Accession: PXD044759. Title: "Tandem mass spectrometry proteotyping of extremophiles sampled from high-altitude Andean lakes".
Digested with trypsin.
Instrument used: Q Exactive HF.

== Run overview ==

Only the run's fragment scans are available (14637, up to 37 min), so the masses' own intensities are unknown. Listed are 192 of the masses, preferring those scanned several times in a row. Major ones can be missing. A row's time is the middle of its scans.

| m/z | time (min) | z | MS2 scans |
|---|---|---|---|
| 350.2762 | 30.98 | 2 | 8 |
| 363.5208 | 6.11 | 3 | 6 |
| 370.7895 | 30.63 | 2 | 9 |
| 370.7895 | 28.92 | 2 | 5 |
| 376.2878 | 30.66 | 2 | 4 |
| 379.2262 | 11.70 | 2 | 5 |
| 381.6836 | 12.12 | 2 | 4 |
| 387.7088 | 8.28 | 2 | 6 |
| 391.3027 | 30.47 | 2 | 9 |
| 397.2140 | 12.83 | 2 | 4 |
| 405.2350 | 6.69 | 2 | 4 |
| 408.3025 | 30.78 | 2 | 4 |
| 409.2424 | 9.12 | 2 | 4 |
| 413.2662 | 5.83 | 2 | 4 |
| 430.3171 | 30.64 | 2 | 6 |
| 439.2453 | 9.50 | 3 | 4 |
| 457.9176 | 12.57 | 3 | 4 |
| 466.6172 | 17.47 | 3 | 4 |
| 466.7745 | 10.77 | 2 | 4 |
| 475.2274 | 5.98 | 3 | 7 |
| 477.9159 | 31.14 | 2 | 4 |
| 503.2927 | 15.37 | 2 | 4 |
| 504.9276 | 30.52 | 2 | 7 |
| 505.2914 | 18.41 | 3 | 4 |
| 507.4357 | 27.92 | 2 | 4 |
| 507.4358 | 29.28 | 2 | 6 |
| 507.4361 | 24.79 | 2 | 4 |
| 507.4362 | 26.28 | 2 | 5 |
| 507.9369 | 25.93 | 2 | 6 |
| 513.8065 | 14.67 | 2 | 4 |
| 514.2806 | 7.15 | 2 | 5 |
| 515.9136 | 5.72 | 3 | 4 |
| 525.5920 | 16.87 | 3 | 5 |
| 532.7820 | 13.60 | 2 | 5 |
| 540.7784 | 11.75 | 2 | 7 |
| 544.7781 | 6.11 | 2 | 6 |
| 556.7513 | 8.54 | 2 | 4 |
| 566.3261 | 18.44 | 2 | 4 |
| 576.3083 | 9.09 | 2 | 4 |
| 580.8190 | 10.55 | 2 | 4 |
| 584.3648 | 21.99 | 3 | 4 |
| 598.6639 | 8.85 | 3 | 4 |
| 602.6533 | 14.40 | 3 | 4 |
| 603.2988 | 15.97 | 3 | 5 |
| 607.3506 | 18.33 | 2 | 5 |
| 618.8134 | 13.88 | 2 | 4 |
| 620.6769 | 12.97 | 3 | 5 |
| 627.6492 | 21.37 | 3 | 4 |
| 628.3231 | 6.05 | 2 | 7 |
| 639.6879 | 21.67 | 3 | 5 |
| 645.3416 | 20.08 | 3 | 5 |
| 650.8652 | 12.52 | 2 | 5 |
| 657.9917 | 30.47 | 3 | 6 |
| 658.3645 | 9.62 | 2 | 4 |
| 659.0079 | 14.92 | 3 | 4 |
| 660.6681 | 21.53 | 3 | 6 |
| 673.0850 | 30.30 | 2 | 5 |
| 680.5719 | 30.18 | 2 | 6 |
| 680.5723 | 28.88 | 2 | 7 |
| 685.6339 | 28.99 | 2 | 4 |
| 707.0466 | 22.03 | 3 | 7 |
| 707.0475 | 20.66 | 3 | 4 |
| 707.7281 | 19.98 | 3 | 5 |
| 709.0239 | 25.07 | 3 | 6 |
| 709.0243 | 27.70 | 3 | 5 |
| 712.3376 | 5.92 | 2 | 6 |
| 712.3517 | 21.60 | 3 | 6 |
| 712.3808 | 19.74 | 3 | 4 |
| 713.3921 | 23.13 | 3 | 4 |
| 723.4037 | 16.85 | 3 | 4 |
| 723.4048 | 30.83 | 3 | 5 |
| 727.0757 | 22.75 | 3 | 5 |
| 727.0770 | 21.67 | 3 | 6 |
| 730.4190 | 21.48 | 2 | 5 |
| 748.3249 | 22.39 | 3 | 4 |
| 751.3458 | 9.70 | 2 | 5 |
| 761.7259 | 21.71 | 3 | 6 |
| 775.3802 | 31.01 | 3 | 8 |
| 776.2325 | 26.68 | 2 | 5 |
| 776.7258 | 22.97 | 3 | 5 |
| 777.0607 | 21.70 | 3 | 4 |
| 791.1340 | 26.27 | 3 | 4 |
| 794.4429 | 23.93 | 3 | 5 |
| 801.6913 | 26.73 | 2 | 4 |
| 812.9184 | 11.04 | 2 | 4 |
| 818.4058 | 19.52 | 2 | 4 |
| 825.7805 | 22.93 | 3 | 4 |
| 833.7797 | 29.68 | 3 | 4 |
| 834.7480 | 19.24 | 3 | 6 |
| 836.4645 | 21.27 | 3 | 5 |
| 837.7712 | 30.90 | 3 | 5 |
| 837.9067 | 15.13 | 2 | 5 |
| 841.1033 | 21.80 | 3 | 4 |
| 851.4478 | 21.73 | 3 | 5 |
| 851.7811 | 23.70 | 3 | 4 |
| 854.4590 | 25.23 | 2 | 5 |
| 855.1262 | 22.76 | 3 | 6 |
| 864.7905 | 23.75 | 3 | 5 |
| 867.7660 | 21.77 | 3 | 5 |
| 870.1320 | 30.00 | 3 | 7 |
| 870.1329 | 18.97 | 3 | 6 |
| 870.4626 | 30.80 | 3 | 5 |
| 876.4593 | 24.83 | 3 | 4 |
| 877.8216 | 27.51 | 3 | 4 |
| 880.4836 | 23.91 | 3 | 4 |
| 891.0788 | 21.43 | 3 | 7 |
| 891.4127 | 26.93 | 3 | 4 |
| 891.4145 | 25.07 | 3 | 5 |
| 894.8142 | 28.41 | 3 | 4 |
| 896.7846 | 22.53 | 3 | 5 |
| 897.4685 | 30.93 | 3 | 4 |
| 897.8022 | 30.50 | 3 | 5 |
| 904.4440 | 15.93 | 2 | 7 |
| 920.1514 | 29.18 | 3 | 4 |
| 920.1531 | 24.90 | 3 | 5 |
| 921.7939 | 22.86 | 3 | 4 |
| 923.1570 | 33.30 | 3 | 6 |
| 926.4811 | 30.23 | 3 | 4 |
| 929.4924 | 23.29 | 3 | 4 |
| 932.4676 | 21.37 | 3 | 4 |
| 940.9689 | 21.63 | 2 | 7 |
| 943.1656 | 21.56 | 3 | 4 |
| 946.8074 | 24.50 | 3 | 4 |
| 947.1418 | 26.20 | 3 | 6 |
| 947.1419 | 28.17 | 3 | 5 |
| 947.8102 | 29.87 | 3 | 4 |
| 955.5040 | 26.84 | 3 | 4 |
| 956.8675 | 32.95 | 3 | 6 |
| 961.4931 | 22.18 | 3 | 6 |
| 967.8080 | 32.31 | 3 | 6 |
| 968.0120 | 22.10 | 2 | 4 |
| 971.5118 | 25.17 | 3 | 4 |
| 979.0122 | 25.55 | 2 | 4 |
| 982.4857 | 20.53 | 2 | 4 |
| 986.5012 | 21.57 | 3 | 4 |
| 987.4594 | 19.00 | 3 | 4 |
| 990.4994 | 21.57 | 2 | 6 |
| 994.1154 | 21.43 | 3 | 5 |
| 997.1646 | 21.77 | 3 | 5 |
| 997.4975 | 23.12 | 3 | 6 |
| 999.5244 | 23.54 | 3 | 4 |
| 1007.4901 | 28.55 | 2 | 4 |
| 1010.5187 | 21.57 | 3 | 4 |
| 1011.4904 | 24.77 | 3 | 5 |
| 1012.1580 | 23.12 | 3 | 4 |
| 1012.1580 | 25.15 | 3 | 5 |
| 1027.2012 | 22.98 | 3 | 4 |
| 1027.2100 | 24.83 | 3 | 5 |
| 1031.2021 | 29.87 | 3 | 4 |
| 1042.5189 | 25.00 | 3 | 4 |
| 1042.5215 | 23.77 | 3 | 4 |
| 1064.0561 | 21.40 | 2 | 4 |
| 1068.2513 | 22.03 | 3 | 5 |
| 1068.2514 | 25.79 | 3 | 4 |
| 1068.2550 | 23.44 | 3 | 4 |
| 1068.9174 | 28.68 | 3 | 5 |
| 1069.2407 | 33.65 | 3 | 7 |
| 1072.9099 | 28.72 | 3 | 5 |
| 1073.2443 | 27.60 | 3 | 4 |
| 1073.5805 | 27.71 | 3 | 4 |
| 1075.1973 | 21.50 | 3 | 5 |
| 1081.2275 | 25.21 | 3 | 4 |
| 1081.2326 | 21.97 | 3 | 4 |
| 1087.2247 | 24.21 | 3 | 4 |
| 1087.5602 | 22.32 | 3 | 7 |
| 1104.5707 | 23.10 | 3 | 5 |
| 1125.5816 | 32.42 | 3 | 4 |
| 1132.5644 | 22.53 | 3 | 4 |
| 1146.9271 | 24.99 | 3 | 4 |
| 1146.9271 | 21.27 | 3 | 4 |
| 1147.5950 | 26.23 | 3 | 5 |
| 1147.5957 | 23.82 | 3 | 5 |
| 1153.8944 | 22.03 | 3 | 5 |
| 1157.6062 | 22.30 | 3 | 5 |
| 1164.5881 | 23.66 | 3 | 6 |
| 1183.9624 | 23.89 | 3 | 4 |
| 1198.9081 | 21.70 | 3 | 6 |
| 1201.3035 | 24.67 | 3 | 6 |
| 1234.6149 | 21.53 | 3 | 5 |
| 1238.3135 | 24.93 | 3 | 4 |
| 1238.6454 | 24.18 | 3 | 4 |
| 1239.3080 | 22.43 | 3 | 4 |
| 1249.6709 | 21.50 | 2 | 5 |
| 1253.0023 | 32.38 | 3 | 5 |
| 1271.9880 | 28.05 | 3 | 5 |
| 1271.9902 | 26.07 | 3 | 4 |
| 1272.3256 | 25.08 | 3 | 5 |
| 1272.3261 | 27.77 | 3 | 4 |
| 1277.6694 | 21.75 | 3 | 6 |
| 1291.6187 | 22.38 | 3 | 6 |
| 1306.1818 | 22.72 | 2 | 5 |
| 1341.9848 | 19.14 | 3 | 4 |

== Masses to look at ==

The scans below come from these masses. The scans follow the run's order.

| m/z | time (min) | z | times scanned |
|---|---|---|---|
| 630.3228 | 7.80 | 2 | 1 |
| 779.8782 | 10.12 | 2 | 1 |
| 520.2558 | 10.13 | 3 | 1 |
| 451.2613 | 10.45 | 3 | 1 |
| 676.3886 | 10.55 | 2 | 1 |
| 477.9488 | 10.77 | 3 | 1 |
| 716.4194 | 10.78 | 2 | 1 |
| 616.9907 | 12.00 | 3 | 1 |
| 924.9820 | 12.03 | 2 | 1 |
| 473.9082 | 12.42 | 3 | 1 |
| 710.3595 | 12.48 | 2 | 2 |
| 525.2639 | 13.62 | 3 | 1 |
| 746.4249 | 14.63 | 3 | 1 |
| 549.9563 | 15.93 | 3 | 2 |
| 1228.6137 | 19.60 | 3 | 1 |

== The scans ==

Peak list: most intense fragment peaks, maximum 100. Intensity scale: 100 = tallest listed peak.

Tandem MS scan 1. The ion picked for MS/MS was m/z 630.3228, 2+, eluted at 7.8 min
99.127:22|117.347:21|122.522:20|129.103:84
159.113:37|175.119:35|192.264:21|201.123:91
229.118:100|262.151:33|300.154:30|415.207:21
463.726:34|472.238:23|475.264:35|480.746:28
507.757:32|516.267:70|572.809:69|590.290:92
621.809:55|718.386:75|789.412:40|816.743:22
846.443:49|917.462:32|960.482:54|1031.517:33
Top candidate: DLANQKDNVSR (99%)
Explained peaks: 175.119 is y1, 201.123 is a2, 229.118 is b2, 262.151 is y2, 300.154 is b3, 415.207 is y7-NH3++, 472.238 is y8-NH3++, 475.264 is y4, 480.746 is y8++, 507.757 is y9-NH3++, 516.267 is y9++, 572.809 is y10++, 590.290 is y5, 621.809 is parent-NH3++, 718.386 is y6, 846.443 is y7, 960.482 is y8, 1031.517 is y9

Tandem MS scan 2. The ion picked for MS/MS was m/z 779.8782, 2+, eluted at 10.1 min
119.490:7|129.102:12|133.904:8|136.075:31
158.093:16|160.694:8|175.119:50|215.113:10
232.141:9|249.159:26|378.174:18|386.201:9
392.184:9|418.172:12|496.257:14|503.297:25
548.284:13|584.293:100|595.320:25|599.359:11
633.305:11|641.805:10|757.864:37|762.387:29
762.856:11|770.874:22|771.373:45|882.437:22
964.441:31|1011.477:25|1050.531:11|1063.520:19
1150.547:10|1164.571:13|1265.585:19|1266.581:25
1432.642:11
Top candidate: IYDRETGEISYGR (99%)
Explained peaks: 136.075 is immonium Y, 158.093 is y1-NH3, 175.119 is y1, 215.113 is y2-NH3, 232.141 is y2, 249.159 is a2, 378.174 is y3-NH3, 392.184 is b3, 548.284 is b4, 584.293 is y10++, 595.320 is y5, 641.805 is y11++, 770.874 is parent-H2O++, 771.373 is parent-NH3++, 882.437 is y8, 964.441 is b8, 1011.477 is y9, 1150.547 is y10-NH3, 1164.571 is b10, 1265.585 is y11-NH3, 1266.581 is y11-NH3 isotope

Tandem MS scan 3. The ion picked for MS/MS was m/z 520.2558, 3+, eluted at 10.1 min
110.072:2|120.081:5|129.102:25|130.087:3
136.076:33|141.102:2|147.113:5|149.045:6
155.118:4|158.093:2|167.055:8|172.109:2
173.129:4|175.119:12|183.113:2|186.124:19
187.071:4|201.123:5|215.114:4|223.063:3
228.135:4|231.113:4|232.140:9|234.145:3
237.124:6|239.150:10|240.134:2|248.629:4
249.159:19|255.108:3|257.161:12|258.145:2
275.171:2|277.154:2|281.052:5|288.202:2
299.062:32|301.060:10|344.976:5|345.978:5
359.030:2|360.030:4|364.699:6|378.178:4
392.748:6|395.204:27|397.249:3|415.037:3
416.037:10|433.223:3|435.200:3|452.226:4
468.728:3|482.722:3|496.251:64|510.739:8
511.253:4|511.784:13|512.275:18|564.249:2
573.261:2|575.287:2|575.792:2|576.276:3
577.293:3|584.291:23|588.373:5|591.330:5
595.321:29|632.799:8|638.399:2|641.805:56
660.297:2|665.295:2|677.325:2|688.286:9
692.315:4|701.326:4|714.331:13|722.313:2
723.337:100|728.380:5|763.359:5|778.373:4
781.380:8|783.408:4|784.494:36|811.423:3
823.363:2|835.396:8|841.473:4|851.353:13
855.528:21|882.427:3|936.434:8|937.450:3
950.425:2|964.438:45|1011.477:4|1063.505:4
The same neutral mass as scan 2, at another charge and at about the same time. The peaks in common include scan 2's b8, y1, y2, y5, y8, y9, y10++ and y11++.
Top candidate: IYDRETGEISYGR (99%)
Explained peaks: 136.076 is immonium Y, 158.093 is y1-NH3, 173.129 is internal IS-CO, 175.119 is y1, 183.113 is internal IS-H2O, 187.071 is internal GE, 201.123 is internal IS, 215.114 is y2-NH3, 232.140 is y2, 249.159 is a2, 277.154 is b2, 378.178 is y3-NH3, 395.204 is y3, 435.200 is internal YDR, 482.722 is b8++, 575.287 is y10-H2O++, 575.792 is y10-H2O++ isotope, 584.291 is y10++, 595.321 is y5, 632.799 is y11-H2O++, 641.805 is y11++, 660.297 is b5-NH3, 677.325 is b5, 714.331 is y12-H2O++, 723.337 is y12++, 778.373 is b6, 781.380 is y7, 835.396 is b7, 882.427 is y8, 964.438 is b8, 1011.477 is y9

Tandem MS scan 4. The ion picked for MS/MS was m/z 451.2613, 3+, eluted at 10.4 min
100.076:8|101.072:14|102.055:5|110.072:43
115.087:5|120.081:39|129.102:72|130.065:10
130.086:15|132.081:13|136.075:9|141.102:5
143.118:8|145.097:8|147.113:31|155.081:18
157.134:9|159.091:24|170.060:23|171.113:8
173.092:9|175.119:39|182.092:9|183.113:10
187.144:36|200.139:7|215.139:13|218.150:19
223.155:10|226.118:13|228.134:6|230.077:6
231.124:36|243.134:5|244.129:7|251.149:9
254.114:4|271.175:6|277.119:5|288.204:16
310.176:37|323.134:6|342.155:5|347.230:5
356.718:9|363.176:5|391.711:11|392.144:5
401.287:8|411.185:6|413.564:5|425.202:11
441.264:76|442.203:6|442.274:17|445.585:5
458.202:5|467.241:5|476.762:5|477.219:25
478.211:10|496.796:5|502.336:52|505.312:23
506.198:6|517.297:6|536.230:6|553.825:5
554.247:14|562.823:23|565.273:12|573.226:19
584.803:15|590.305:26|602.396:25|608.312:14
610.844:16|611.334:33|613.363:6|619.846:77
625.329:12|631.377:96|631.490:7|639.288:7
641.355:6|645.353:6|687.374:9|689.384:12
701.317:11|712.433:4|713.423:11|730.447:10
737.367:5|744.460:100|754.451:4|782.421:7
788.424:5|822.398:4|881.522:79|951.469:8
Top candidate: INDKHIETIIR (99%)
Explained peaks: 102.055 is immonium E, 110.072 is immonium H, 175.119 is y1, 187.144 is internal TI-CO, 200.139 is a2, 215.139 is internal TI, 223.155 is internal HI-CO, 228.134 is b2, 230.077 is internal ND, 243.134 is internal IE, 244.129 is internal DK, 251.149 is internal HI, 271.175 is y2-NH3, 288.204 is y2, 401.287 is y3, 413.564 is y10+++, 441.264 is y7++, 445.585 is parent-NH3+++, 467.241 is b8-H2O++, 496.796 is y8-NH3++, 502.336 is y4, 505.312 is y8++, 562.823 is y9++, 590.305 is b5-H2O, 608.312 is b5, 610.844 is y10-H2O++, 611.334 is y10-NH3++, 613.363 is y5-H2O, 619.846 is y10++, 631.377 is y5, 744.460 is y6, 881.522 is y7

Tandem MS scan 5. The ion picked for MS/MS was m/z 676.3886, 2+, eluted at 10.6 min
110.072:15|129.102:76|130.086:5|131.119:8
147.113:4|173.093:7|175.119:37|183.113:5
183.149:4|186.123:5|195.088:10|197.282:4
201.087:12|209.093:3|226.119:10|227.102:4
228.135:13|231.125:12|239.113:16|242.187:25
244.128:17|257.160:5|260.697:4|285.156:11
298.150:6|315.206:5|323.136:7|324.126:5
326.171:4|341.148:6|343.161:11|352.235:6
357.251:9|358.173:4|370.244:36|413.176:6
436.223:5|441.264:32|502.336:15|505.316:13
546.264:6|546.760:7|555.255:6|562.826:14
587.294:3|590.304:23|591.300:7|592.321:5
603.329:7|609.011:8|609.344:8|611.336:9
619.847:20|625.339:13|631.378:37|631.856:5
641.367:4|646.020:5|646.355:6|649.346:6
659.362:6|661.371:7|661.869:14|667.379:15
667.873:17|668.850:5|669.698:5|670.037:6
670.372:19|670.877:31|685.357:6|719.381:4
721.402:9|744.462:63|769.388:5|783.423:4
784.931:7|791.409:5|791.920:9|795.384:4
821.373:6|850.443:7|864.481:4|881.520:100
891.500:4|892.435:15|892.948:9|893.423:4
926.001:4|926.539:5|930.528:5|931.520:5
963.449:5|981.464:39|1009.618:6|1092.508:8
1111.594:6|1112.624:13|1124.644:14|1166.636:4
Same neutral mass as scan 4, in a different charge state and at about the same time. Shared peaks include scan 4's y4, y5, y6, y7, y7++, y8++, y9++ and y10++.
Top candidate: INDKHIETIIR (99%)
Explained peaks: 110.072 is immonium H, 175.119 is y1, 228.135 is b2, 244.128 is internal DK, 343.161 is b3, 358.173 is internal NDK, 441.264 is y7++, 502.336 is y4, 505.316 is y8++, 562.826 is y9++, 590.304 is b5-H2O, 611.336 is y10-NH3++, 619.847 is y10++, 631.378 is y5, 667.379 is parent-H2O++, 667.873 is parent-NH3++, 721.402 is b6, 744.462 is y6, 850.443 is b7, 881.520 is y7, 1009.618 is y8, 1124.644 is y9

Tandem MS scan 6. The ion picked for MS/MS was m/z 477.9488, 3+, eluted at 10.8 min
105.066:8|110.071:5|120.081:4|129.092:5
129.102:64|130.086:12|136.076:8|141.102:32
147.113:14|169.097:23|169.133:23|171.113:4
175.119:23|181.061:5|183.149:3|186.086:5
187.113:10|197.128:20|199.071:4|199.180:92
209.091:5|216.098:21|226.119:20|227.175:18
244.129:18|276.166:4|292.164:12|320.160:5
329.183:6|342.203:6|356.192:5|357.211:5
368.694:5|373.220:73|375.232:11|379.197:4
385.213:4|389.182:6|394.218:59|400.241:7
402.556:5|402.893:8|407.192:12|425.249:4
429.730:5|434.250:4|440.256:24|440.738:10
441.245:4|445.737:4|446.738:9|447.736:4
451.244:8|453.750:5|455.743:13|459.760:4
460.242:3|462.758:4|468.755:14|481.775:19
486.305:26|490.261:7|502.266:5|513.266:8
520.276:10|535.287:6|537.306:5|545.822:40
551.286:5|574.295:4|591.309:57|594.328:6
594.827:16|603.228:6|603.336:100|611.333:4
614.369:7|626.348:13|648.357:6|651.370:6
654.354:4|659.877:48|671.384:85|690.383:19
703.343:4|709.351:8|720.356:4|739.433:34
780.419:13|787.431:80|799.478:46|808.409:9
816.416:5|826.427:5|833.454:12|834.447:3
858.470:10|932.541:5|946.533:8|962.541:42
Top candidate: LLDKYKGQLPTR (99%)
Explained peaks: 136.076 is immonium Y, 175.119 is y1, 186.086 is internal GQ, 187.113 is y3++, 199.180 is a2, 227.175 is b2, 244.129 is internal DK, 276.166 is y2, 292.164 is internal KY, 342.203 is b3, 356.192 is y3-NH3, 357.211 is internal LDK, 373.220 is y3, 400.241 is y7++, 402.556 is y10+++, 407.192 is internal DKY, 440.256 is y11+++, 481.775 is y8++, 486.305 is y4, 520.276 is internal LDKY, 535.287 is internal DKYK, 537.306 is y9-NH3++, 545.822 is y9++, 594.328 is y10-H2O++, 594.827 is y10-NH3++, 603.336 is y10++, 651.370 is y11-NH3++, 654.354 is y6-NH3, 659.877 is y11++, 671.384 is y6, 799.478 is y7, 946.533 is b8, 962.541 is y8

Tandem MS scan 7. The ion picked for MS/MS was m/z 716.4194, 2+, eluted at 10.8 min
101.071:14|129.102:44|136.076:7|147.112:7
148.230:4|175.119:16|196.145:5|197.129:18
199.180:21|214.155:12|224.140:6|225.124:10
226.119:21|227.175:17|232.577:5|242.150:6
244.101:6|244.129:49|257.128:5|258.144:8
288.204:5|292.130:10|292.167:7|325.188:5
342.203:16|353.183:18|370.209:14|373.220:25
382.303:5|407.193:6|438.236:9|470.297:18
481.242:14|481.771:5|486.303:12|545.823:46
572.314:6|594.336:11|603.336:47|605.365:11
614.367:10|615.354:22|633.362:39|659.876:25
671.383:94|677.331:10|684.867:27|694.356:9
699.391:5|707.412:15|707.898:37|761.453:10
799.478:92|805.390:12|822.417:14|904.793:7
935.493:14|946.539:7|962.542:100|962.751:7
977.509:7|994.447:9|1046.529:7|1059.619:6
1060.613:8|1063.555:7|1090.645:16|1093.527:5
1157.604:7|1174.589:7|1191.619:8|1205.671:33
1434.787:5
Same neutral mass as scan 6, at another charge and at about the same time. Recurring here: scan 6's y4, y6, y7, y8, y8++, y9++, y10++ and y11++.
Top candidate: LLDKYKGQLPTR (99%)
Explained peaks: 101.071 is immonium Q, 136.076 is immonium Y, 175.119 is y1, 199.180 is a2, 214.155 is internal QL-CO, 227.175 is b2, 242.150 is internal QL, 244.129 is internal DK, 292.167 is internal KY, 342.203 is b3, 373.220 is y3, 407.193 is internal DKY, 470.297 is b4, 481.771 is y8++, 486.303 is y4, 545.823 is y9++, 594.336 is y10-H2O++, 603.336 is y10++, 605.365 is a5, 614.367 is y5, 615.354 is b5-H2O, 633.362 is b5, 659.876 is y11++, 671.383 is y6, 707.412 is parent-H2O++, 707.898 is parent-NH3++, 761.453 is b6, 799.478 is y7, 946.539 is b8, 962.542 is y8, 1059.619 is b9, 1090.645 is y9, 1205.671 is y10

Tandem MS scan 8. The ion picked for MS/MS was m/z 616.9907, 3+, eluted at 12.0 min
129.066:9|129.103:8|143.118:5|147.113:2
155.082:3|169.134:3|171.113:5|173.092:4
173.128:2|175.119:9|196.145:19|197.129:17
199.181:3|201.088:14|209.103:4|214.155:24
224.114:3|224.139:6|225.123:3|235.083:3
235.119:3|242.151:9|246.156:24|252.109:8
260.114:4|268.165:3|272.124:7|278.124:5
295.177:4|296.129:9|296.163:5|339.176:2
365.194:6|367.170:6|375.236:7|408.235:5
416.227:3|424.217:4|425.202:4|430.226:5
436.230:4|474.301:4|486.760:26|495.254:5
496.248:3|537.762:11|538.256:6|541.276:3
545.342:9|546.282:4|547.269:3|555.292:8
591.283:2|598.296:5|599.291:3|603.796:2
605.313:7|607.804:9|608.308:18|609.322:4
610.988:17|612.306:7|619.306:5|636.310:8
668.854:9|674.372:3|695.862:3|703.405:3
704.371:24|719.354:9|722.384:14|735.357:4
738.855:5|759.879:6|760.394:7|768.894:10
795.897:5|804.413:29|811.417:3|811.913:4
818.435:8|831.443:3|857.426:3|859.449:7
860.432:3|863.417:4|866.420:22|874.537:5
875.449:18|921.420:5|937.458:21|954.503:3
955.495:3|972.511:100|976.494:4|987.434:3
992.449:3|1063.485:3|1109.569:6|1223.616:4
Top candidate: QIAEAINHPGGSEAVSLR (99%)
Explained peaks: 143.118 is internal AV-CO, 155.082 is internal PG, 171.113 is internal AV, 173.092 is internal AE-CO, 175.119 is y1, 201.088 is internal AE, 214.155 is a2, 224.114 is internal NH-CO, 224.139 is b2-H2O, 225.123 is b2-NH3, 235.119 is internal HP, 242.151 is b2, 252.109 is internal NH, 272.124 is internal AEA, 295.177 is b3-H2O, 296.163 is b3-NH3, 365.194 is internal INH, 375.236 is y3, 424.217 is b4-H2O, 425.202 is b4-NH3, 430.226 is b8-H2O++, 436.230 is internal AINH, 474.301 is y4, 486.760 is y10++, 495.254 is b5-H2O, 496.248 is b5-NH3, 545.342 is y5, 546.282 is y11-H2O++, 555.292 is y11++, 603.796 is y12-NH3++, 609.322 is b6-NH3, 610.988 is parent-H2O+++, 612.306 is y12++, 668.854 is y13++, 695.862 is y14-NH3++, 704.371 is y14++, 722.384 is b7-H2O, 759.879 is y15-H2O++, 768.894 is y15++, 795.897 is y16-NH3++, 804.413 is y16++, 818.435 is y8, 859.449 is b8-H2O, 860.432 is b8-NH3, 875.449 is y9, 954.503 is y10-H2O, 955.495 is y10-NH3, 972.511 is y10, 1109.569 is y11, 1223.616 is y12
Looks chimeric with: QQIQHFFER (2+, m/z 616.81): 598.296 is y4, 735.357 is y5, 863.417 is y6, 976.494 is y7

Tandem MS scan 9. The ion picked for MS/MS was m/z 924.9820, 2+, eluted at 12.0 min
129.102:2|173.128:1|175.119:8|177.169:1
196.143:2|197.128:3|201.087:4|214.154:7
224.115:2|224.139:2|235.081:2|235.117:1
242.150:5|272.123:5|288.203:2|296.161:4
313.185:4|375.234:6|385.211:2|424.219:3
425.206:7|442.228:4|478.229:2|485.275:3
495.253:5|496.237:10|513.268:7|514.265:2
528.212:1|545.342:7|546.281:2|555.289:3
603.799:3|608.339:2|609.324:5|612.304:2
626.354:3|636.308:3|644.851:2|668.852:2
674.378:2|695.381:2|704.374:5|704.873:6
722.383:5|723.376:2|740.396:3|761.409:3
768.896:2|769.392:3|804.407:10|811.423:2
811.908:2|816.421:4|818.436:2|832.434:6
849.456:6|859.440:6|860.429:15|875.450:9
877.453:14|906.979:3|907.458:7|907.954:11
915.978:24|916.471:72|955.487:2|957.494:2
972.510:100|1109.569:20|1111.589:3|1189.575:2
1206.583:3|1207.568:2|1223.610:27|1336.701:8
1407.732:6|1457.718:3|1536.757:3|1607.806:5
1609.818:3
The same neutral mass as scan 8, in a different charge state and at about the same time. The peaks in common include scan 8's y11, y11++, y12, y12++, y13++, y14++, y15++ and y16++.
Top candidate: QIAEAINHPGGSEAVSLR (99%)
Explained peaks: 175.119 is y1, 201.087 is internal AE, 214.154 is a2, 224.139 is b2-H2O, 235.117 is internal HP, 242.150 is b2, 272.123 is internal AEA, 288.203 is y2, 296.161 is b3-NH3, 313.185 is b3, 375.234 is y3, 385.211 is internal IAEA, 424.219 is b4-H2O, 425.206 is b4-NH3, 442.228 is b4, 495.253 is b5-H2O, 496.237 is b5-NH3, 513.268 is b5, 545.342 is y5, 546.281 is y11-H2O++, 555.289 is y11++, 603.799 is y12-NH3++, 608.339 is b6-H2O, 609.324 is b6-NH3, 612.304 is y12++, 626.354 is b6, 668.852 is y13++, 674.378 is y6, 704.374 is y14++, 704.873 is y14++ isotope, 722.383 is b7-H2O, 723.376 is b7-NH3, 740.396 is b7, 761.409 is y7, 768.896 is y15++, 769.392 is y15++ isotope, 804.407 is y16++, 818.436 is y8, 849.456 is a8, 859.440 is b8-H2O, 860.429 is b8-NH3, 875.450 is y9, 877.453 is b8, 915.978 is parent-H2O++, 916.471 is parent-NH3++, 955.487 is y10-NH3, 957.494 is b9-NH3, 972.510 is y10, 1109.569 is y11, 1206.583 is y12-NH3, 1223.610 is y12, 1336.701 is y13, 1407.732 is y14, 1457.718 is b15-NH3, 1536.757 is y15, 1607.806 is y16

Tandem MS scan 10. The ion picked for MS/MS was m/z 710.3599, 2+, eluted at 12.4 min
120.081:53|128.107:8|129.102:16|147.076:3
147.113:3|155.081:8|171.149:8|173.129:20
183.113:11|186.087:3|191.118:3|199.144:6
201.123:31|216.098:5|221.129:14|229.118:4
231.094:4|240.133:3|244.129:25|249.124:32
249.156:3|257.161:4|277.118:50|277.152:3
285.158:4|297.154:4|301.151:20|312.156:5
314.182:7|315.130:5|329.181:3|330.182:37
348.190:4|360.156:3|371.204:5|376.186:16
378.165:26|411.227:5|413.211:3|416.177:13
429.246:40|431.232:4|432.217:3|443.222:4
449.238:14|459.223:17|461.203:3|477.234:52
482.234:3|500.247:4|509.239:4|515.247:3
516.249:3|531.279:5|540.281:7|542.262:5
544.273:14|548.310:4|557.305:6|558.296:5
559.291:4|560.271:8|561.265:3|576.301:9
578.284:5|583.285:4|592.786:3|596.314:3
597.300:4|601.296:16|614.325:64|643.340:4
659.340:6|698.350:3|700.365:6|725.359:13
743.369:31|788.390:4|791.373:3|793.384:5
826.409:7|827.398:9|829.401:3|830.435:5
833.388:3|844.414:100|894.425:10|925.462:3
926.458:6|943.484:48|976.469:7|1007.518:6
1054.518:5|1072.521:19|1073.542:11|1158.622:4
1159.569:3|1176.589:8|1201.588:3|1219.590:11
Top candidate: VTFEVTEGQKGPQ (99%)
Explained peaks: 120.081 is immonium F, 147.076 is y1, 155.081 is internal GP, 173.129 is a2, 183.113 is b2-H2O, 186.087 is internal GQ, 201.123 is b2, 221.129 is internal TF-CO, 229.118 is internal EV, 244.129 is y2, 249.124 is internal TF, 257.161 is internal QK, 277.118 is internal FE, 301.151 is y3, 314.182 is internal GQK, 315.130 is internal EGQ, 330.182 is b3-H2O, 348.190 is b3, 360.156 is internal TFE-H2O, 371.204 is internal GQKG, 376.186 is internal FEV, 378.165 is internal TFE, 416.177 is internal TEGQ, 429.246 is y4, 443.222 is internal EGQK, 449.238 is a4, 459.223 is b4-H2O, 477.234 is b4, 540.281 is y5-NH3, 548.310 is a5, 557.305 is y5, 558.296 is b5-H2O, 576.301 is b5, 597.300 is y6-NH3, 601.296 is y11-H2O++, 614.325 is y6, 659.340 is b6-H2O, 725.359 is y7-H2O, 743.369 is y7, 826.409 is y8-H2O, 844.414 is y8, 926.458 is y9-NH3, 943.484 is y9, 1054.518 is y10-H2O, 1072.521 is y10, 1159.569 is b11-NH3, 1176.589 is b11, 1201.588 is y11-H2O, 1219.590 is y11

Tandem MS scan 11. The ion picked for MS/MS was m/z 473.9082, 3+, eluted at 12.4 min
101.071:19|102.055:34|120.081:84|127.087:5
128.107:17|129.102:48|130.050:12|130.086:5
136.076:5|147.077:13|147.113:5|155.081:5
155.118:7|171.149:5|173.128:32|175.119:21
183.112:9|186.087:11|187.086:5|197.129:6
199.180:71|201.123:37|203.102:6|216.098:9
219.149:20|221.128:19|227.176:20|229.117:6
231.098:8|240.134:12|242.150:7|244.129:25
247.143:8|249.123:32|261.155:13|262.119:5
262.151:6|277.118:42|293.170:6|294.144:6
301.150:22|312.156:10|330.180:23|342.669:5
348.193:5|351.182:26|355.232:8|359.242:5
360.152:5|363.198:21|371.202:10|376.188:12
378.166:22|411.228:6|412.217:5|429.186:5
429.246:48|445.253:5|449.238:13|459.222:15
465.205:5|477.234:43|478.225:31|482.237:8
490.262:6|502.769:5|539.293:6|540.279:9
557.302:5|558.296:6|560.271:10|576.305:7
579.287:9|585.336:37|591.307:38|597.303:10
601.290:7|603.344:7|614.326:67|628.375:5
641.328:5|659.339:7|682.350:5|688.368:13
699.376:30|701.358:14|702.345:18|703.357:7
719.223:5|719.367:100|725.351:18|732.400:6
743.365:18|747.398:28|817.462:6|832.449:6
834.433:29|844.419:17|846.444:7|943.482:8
The same neutral mass as scan 10, in a different charge state and at about the same time. Shared peaks include that scan's y2, y3, y4, y5, y6, y7, y8 and y9.
Top candidate: VTFEVTEGQKGPQ (99%)
Explained peaks: 101.071 is immonium Q, 102.055 is immonium E, 120.081 is immonium F, 130.050 is y1-NH3, 147.077 is y1, 173.128 is a2, 183.112 is b2-H2O, 201.123 is b2, 244.129 is y2, 301.150 is y3, 330.180 is b3-H2O, 348.193 is b3, 360.152 is internal TFE-H2O, 371.202 is internal GQKG, 376.188 is internal FEV, 378.166 is internal TFE, 412.217 is y4-NH3, 429.246 is y4, 449.238 is a4, 459.222 is b4-H2O, 477.234 is b4, 540.279 is y5-NH3, 557.302 is y5, 558.296 is b5-H2O, 576.305 is b5, 597.303 is y6-NH3, 601.290 is y11-H2O++, 614.326 is y6, 659.339 is b6-H2O, 725.351 is y7-H2O, 743.365 is y7, 844.419 is y8, 943.482 is y9

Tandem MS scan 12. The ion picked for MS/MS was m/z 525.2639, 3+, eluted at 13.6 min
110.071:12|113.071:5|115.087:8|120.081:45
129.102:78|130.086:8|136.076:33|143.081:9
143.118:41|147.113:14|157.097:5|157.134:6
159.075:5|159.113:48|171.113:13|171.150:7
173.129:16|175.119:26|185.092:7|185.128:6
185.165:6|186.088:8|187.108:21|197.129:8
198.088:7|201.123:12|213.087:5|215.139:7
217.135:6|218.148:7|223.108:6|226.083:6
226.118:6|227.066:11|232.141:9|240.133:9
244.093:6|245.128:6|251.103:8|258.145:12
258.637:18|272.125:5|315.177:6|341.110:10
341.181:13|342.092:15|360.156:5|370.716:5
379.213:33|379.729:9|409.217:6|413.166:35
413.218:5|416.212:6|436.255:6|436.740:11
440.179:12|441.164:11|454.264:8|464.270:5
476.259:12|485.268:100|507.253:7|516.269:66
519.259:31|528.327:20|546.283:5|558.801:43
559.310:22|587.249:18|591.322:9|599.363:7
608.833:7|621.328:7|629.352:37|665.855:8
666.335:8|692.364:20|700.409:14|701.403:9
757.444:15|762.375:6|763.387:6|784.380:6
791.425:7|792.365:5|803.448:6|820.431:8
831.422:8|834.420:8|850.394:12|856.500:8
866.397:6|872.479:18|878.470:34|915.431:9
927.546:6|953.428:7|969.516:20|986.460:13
Top candidate: QDDVFPDKLHFGR (99%)
Explained peaks: 110.071 is immonium H, 120.081 is immonium F, 175.119 is y1, 185.092 is internal PD-CO, 213.087 is internal PD, 217.135 is internal FP-CO, 226.083 is b2-H2O, 227.066 is b2-NH3, 232.141 is y2, 244.093 is b2, 245.128 is internal FP, 258.637 is y4++, 315.177 is y5++, 341.110 is b3-H2O, 341.181 is internal PDK, 342.092 is b3-NH3, 360.156 is internal FPD, 370.716 is y6-NH3++, 379.213 is y3, 436.740 is y7++, 440.179 is b4-H2O, 441.164 is b4-NH3, 454.264 is internal PDKL, 476.259 is y8-H2O++, 485.268 is y8++, 516.269 is y4, 519.259 is parent-H2O+++, 558.801 is y9++, 587.249 is b5-H2O, 591.322 is internal PDKLH, 629.352 is y5, 665.855 is y11++, 757.444 is y6, 872.479 is y7, 969.516 is y8

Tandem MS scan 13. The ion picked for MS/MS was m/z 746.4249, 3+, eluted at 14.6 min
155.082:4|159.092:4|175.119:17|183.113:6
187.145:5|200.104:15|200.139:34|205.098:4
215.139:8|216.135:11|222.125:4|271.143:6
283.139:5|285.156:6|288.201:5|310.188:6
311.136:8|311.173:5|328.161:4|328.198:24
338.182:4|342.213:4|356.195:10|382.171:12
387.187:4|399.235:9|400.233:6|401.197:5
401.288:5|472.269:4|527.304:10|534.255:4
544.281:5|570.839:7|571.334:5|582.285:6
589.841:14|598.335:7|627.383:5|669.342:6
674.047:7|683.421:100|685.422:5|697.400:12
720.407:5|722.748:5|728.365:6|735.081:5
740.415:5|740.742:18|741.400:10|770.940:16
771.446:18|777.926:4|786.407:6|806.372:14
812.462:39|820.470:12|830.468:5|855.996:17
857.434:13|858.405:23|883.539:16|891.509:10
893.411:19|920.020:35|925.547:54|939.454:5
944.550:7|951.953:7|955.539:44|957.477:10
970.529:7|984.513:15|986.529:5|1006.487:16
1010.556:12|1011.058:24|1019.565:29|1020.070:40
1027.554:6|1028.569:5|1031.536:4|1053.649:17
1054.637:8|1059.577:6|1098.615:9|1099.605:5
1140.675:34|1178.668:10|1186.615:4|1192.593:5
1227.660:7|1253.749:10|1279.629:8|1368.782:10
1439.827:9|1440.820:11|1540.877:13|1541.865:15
Top candidate: AKQAGAAVTADISKLEPGQLIR (99%)
Explained peaks: 155.082 is internal PG, 175.119 is y1, 183.113 is b2-NH3, 200.104 is internal QA, 200.139 is b2, 216.135 is internal SK, 271.143 is internal AGAA, 283.139 is internal PGQ, 288.201 is y2, 310.188 is b3-H2O, 311.173 is b3-NH3, 328.161 is internal QAGA, 328.198 is b3, 342.213 is y6++, 387.187 is internal VTAD, 399.235 is b4, 401.288 is y3, 570.839 is y10++, 598.335 is b7, 627.383 is y11++, 683.421 is y6, 697.400 is b8, 720.407 is y13++, 722.748 is y21+++, 740.415 is parent-H2O+++, 740.742 is parent-NH3+++, 770.940 is y14++, 771.446 is y14++ isotope, 777.926 is b16++, 812.462 is y7, 820.470 is y15++, 855.996 is y16++, 891.509 is y17++, 920.020 is y18++, 925.547 is y8, 955.539 is y19++, 984.513 is b11, 1010.556 is y20-H2O++, 1011.058 is y20-NH3++, 1019.565 is y20++, 1020.070 is y20++ isotope, 1053.649 is y9, 1140.675 is y10, 1253.749 is y11, 1368.782 is y12, 1439.827 is y13, 1440.820 is y13 isotope, 1540.877 is y14

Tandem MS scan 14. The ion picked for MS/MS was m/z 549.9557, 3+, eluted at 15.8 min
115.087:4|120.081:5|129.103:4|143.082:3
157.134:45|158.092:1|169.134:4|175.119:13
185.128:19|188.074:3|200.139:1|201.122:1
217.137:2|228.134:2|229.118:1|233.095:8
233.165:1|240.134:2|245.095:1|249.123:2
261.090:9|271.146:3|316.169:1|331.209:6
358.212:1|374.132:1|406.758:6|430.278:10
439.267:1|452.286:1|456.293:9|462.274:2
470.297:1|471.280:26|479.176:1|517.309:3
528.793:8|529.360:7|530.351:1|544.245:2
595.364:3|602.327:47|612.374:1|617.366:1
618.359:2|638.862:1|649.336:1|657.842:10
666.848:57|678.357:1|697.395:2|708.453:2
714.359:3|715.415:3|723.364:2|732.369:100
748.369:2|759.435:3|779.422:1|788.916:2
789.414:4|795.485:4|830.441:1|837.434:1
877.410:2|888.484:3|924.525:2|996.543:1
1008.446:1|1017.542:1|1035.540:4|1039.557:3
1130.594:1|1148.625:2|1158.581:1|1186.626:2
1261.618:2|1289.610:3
Top candidate: ALMEFDESLRPALR (99%)
Explained peaks: 120.081 is immonium F, 157.134 is a2, 158.092 is y1-NH3, 175.119 is y1, 185.128 is b2, 201.122 is internal SL, 233.095 is internal ME-CO, 261.090 is internal ME, 316.169 is b3, 406.758 is y7++, 439.267 is y4-NH3, 456.293 is y4, 462.274 is y8-H2O++, 471.280 is y8++, 479.176 is internal FDES, 528.793 is y9++, 595.364 is y5-NH3, 602.327 is y10++, 657.842 is y11-H2O++, 666.848 is y11++, 708.453 is y6-NH3, 723.364 is y12-H2O++, 732.369 is y12++, 788.916 is y13++, 789.414 is y13++ isotope, 795.485 is y7-NH3, 924.525 is y8-NH3, 1039.557 is y9-NH3, 1186.626 is y10-NH3, 1261.618 is a11, 1289.610 is b11
Looks chimeric with: AAVEKLFETEVVGVR (3+, m/z 549.64): 143.082 is b2, 331.209 is y3, 430.278 is y4, 612.374 is b6, 759.435 is b7, 888.484 is b8, 1035.540 is y9, 1148.625 is y10

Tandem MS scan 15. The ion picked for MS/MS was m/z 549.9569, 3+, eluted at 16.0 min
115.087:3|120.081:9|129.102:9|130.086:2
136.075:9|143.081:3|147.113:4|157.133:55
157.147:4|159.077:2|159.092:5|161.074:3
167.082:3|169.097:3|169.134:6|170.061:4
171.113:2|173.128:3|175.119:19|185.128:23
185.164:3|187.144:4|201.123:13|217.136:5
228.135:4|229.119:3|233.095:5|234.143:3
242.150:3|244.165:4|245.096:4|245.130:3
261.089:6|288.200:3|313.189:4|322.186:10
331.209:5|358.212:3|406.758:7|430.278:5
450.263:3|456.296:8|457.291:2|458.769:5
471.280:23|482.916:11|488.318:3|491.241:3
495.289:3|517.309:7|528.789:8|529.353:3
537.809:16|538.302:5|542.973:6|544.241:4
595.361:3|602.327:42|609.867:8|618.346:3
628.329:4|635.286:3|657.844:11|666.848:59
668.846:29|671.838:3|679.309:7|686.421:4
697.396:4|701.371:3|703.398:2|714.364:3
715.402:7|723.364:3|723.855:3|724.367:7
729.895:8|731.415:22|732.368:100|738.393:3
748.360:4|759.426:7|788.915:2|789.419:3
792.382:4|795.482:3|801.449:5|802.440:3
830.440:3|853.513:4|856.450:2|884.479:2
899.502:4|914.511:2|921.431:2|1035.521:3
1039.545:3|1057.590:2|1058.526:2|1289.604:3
The same precursor as scan 14 and at about the same time. Shared peaks include scan 14's y4, y7++, y8++, y9++, y10++, y11++, y12++ and y13++.
Top candidate: ALMEFDESLRPALR (99%)
Explained peaks: 120.081 is immonium F, 157.133 is a2, 169.097 is internal PA, 173.128 is internal SL-CO, 175.119 is y1, 185.128 is b2, 201.123 is internal SL, 217.136 is internal LM-CO, 233.095 is internal ME-CO, 245.130 is internal LM, 261.089 is internal ME, 288.200 is y2, 406.758 is y7++, 456.296 is y4, 471.280 is y8++, 528.789 is y9++, 595.361 is y5-NH3, 602.327 is y10++, 657.844 is y11-H2O++, 666.848 is y11++, 723.364 is y12-H2O++, 723.855 is y12-NH3++, 732.368 is y12++, 788.915 is y13++, 789.419 is y13++ isotope, 795.482 is y7-NH3, 1039.545 is y9-NH3

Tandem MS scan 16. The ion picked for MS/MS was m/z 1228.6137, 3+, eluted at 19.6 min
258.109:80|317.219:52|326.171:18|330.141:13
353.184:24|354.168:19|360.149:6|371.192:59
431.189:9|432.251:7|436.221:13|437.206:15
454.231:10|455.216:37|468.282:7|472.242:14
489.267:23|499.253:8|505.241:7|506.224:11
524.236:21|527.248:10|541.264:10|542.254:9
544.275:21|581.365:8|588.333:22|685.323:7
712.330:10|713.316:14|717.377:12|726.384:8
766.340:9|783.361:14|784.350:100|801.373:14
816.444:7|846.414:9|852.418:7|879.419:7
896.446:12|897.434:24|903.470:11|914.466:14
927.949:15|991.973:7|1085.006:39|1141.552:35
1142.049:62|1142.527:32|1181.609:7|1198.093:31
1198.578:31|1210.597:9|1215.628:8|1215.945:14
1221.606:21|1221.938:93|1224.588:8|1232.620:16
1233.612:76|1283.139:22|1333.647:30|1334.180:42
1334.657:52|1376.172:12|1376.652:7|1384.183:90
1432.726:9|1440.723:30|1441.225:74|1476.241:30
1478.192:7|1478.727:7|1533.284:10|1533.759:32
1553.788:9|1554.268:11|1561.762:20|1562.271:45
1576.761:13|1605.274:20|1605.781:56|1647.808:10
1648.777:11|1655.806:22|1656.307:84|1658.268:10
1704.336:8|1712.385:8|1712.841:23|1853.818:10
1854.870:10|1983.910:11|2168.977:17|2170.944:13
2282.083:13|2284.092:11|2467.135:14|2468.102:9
Top candidate: QEISTGNAITTVAVLGEEYVGMRPTM[Oxidation]AVEVGDTVK isolated at M+2 (55%); or QEISTGNAITTVAVLGEEYVGM[Oxidation]RPTMAVEVGDTVK isolated at M+2 (20%); or QEITSGNAITTVAVLGEEYVGMRPTM[Oxidation]AVEVGDTVK isolated at M+2 (5%)
Explained peaks (best match): 258.109 is b2, 353.184 is b3-H2O, 354.168 is b3-NH3, 360.149 is internal STGN, 371.192 is b3, 541.264 is b5-H2O, 542.254 is b5-NH3, 712.330 is b7-H2O, 713.316 is b7-NH3, 783.361 is b8-H2O, 784.350 is b8-NH3, 801.373 is b8, 896.446 is b9-H2O, 897.434 is b9-NH3, 914.466 is b9, 1198.578 is y22++, 1210.597 is b23++, 1215.628 is b12, 1221.938 is parent-H2O+++, 1334.180 is y25++, 1376.172 is y26-NH3++, 1432.726 is y27-NH3++, 1441.225 is y27++, 1533.759 is y29++, 1553.788 is y30-NH3++, 1562.271 is y30++, 1647.808 is y32-NH3++, 1656.307 is y32++, 1704.336 is y33-NH3++, 1712.841 is y33++

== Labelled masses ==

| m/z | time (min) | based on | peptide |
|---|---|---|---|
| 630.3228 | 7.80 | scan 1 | DLANQKDNVSR |
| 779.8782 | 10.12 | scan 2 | IYDRETGEISYGR |
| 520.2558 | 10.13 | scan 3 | IYDRETGEISYGR |
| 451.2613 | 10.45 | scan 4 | INDKHIETIIR |
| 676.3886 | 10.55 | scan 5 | INDKHIETIIR |
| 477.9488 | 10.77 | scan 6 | LLDKYKGQLPTR |
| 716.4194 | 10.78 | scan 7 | LLDKYKGQLPTR |
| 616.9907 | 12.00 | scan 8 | QIAEAINHPGGSEAVSLR |
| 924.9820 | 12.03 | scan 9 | QIAEAINHPGGSEAVSLR |
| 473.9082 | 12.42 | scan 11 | VTFEVTEGQKGPQ |
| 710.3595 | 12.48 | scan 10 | VTFEVTEGQKGPQ |
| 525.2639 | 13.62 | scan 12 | QDDVFPDKLHFGR |
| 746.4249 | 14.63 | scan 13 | AKQAGAAVTADISKLEPGQLIR |
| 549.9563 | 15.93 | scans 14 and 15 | ALMEFDESLRPALR |
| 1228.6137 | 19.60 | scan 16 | QEISTGNAITTVAVLGEEYVGMRPTM[Oxidation]AVEVGDTVK isolated at M+2 (uncertain) |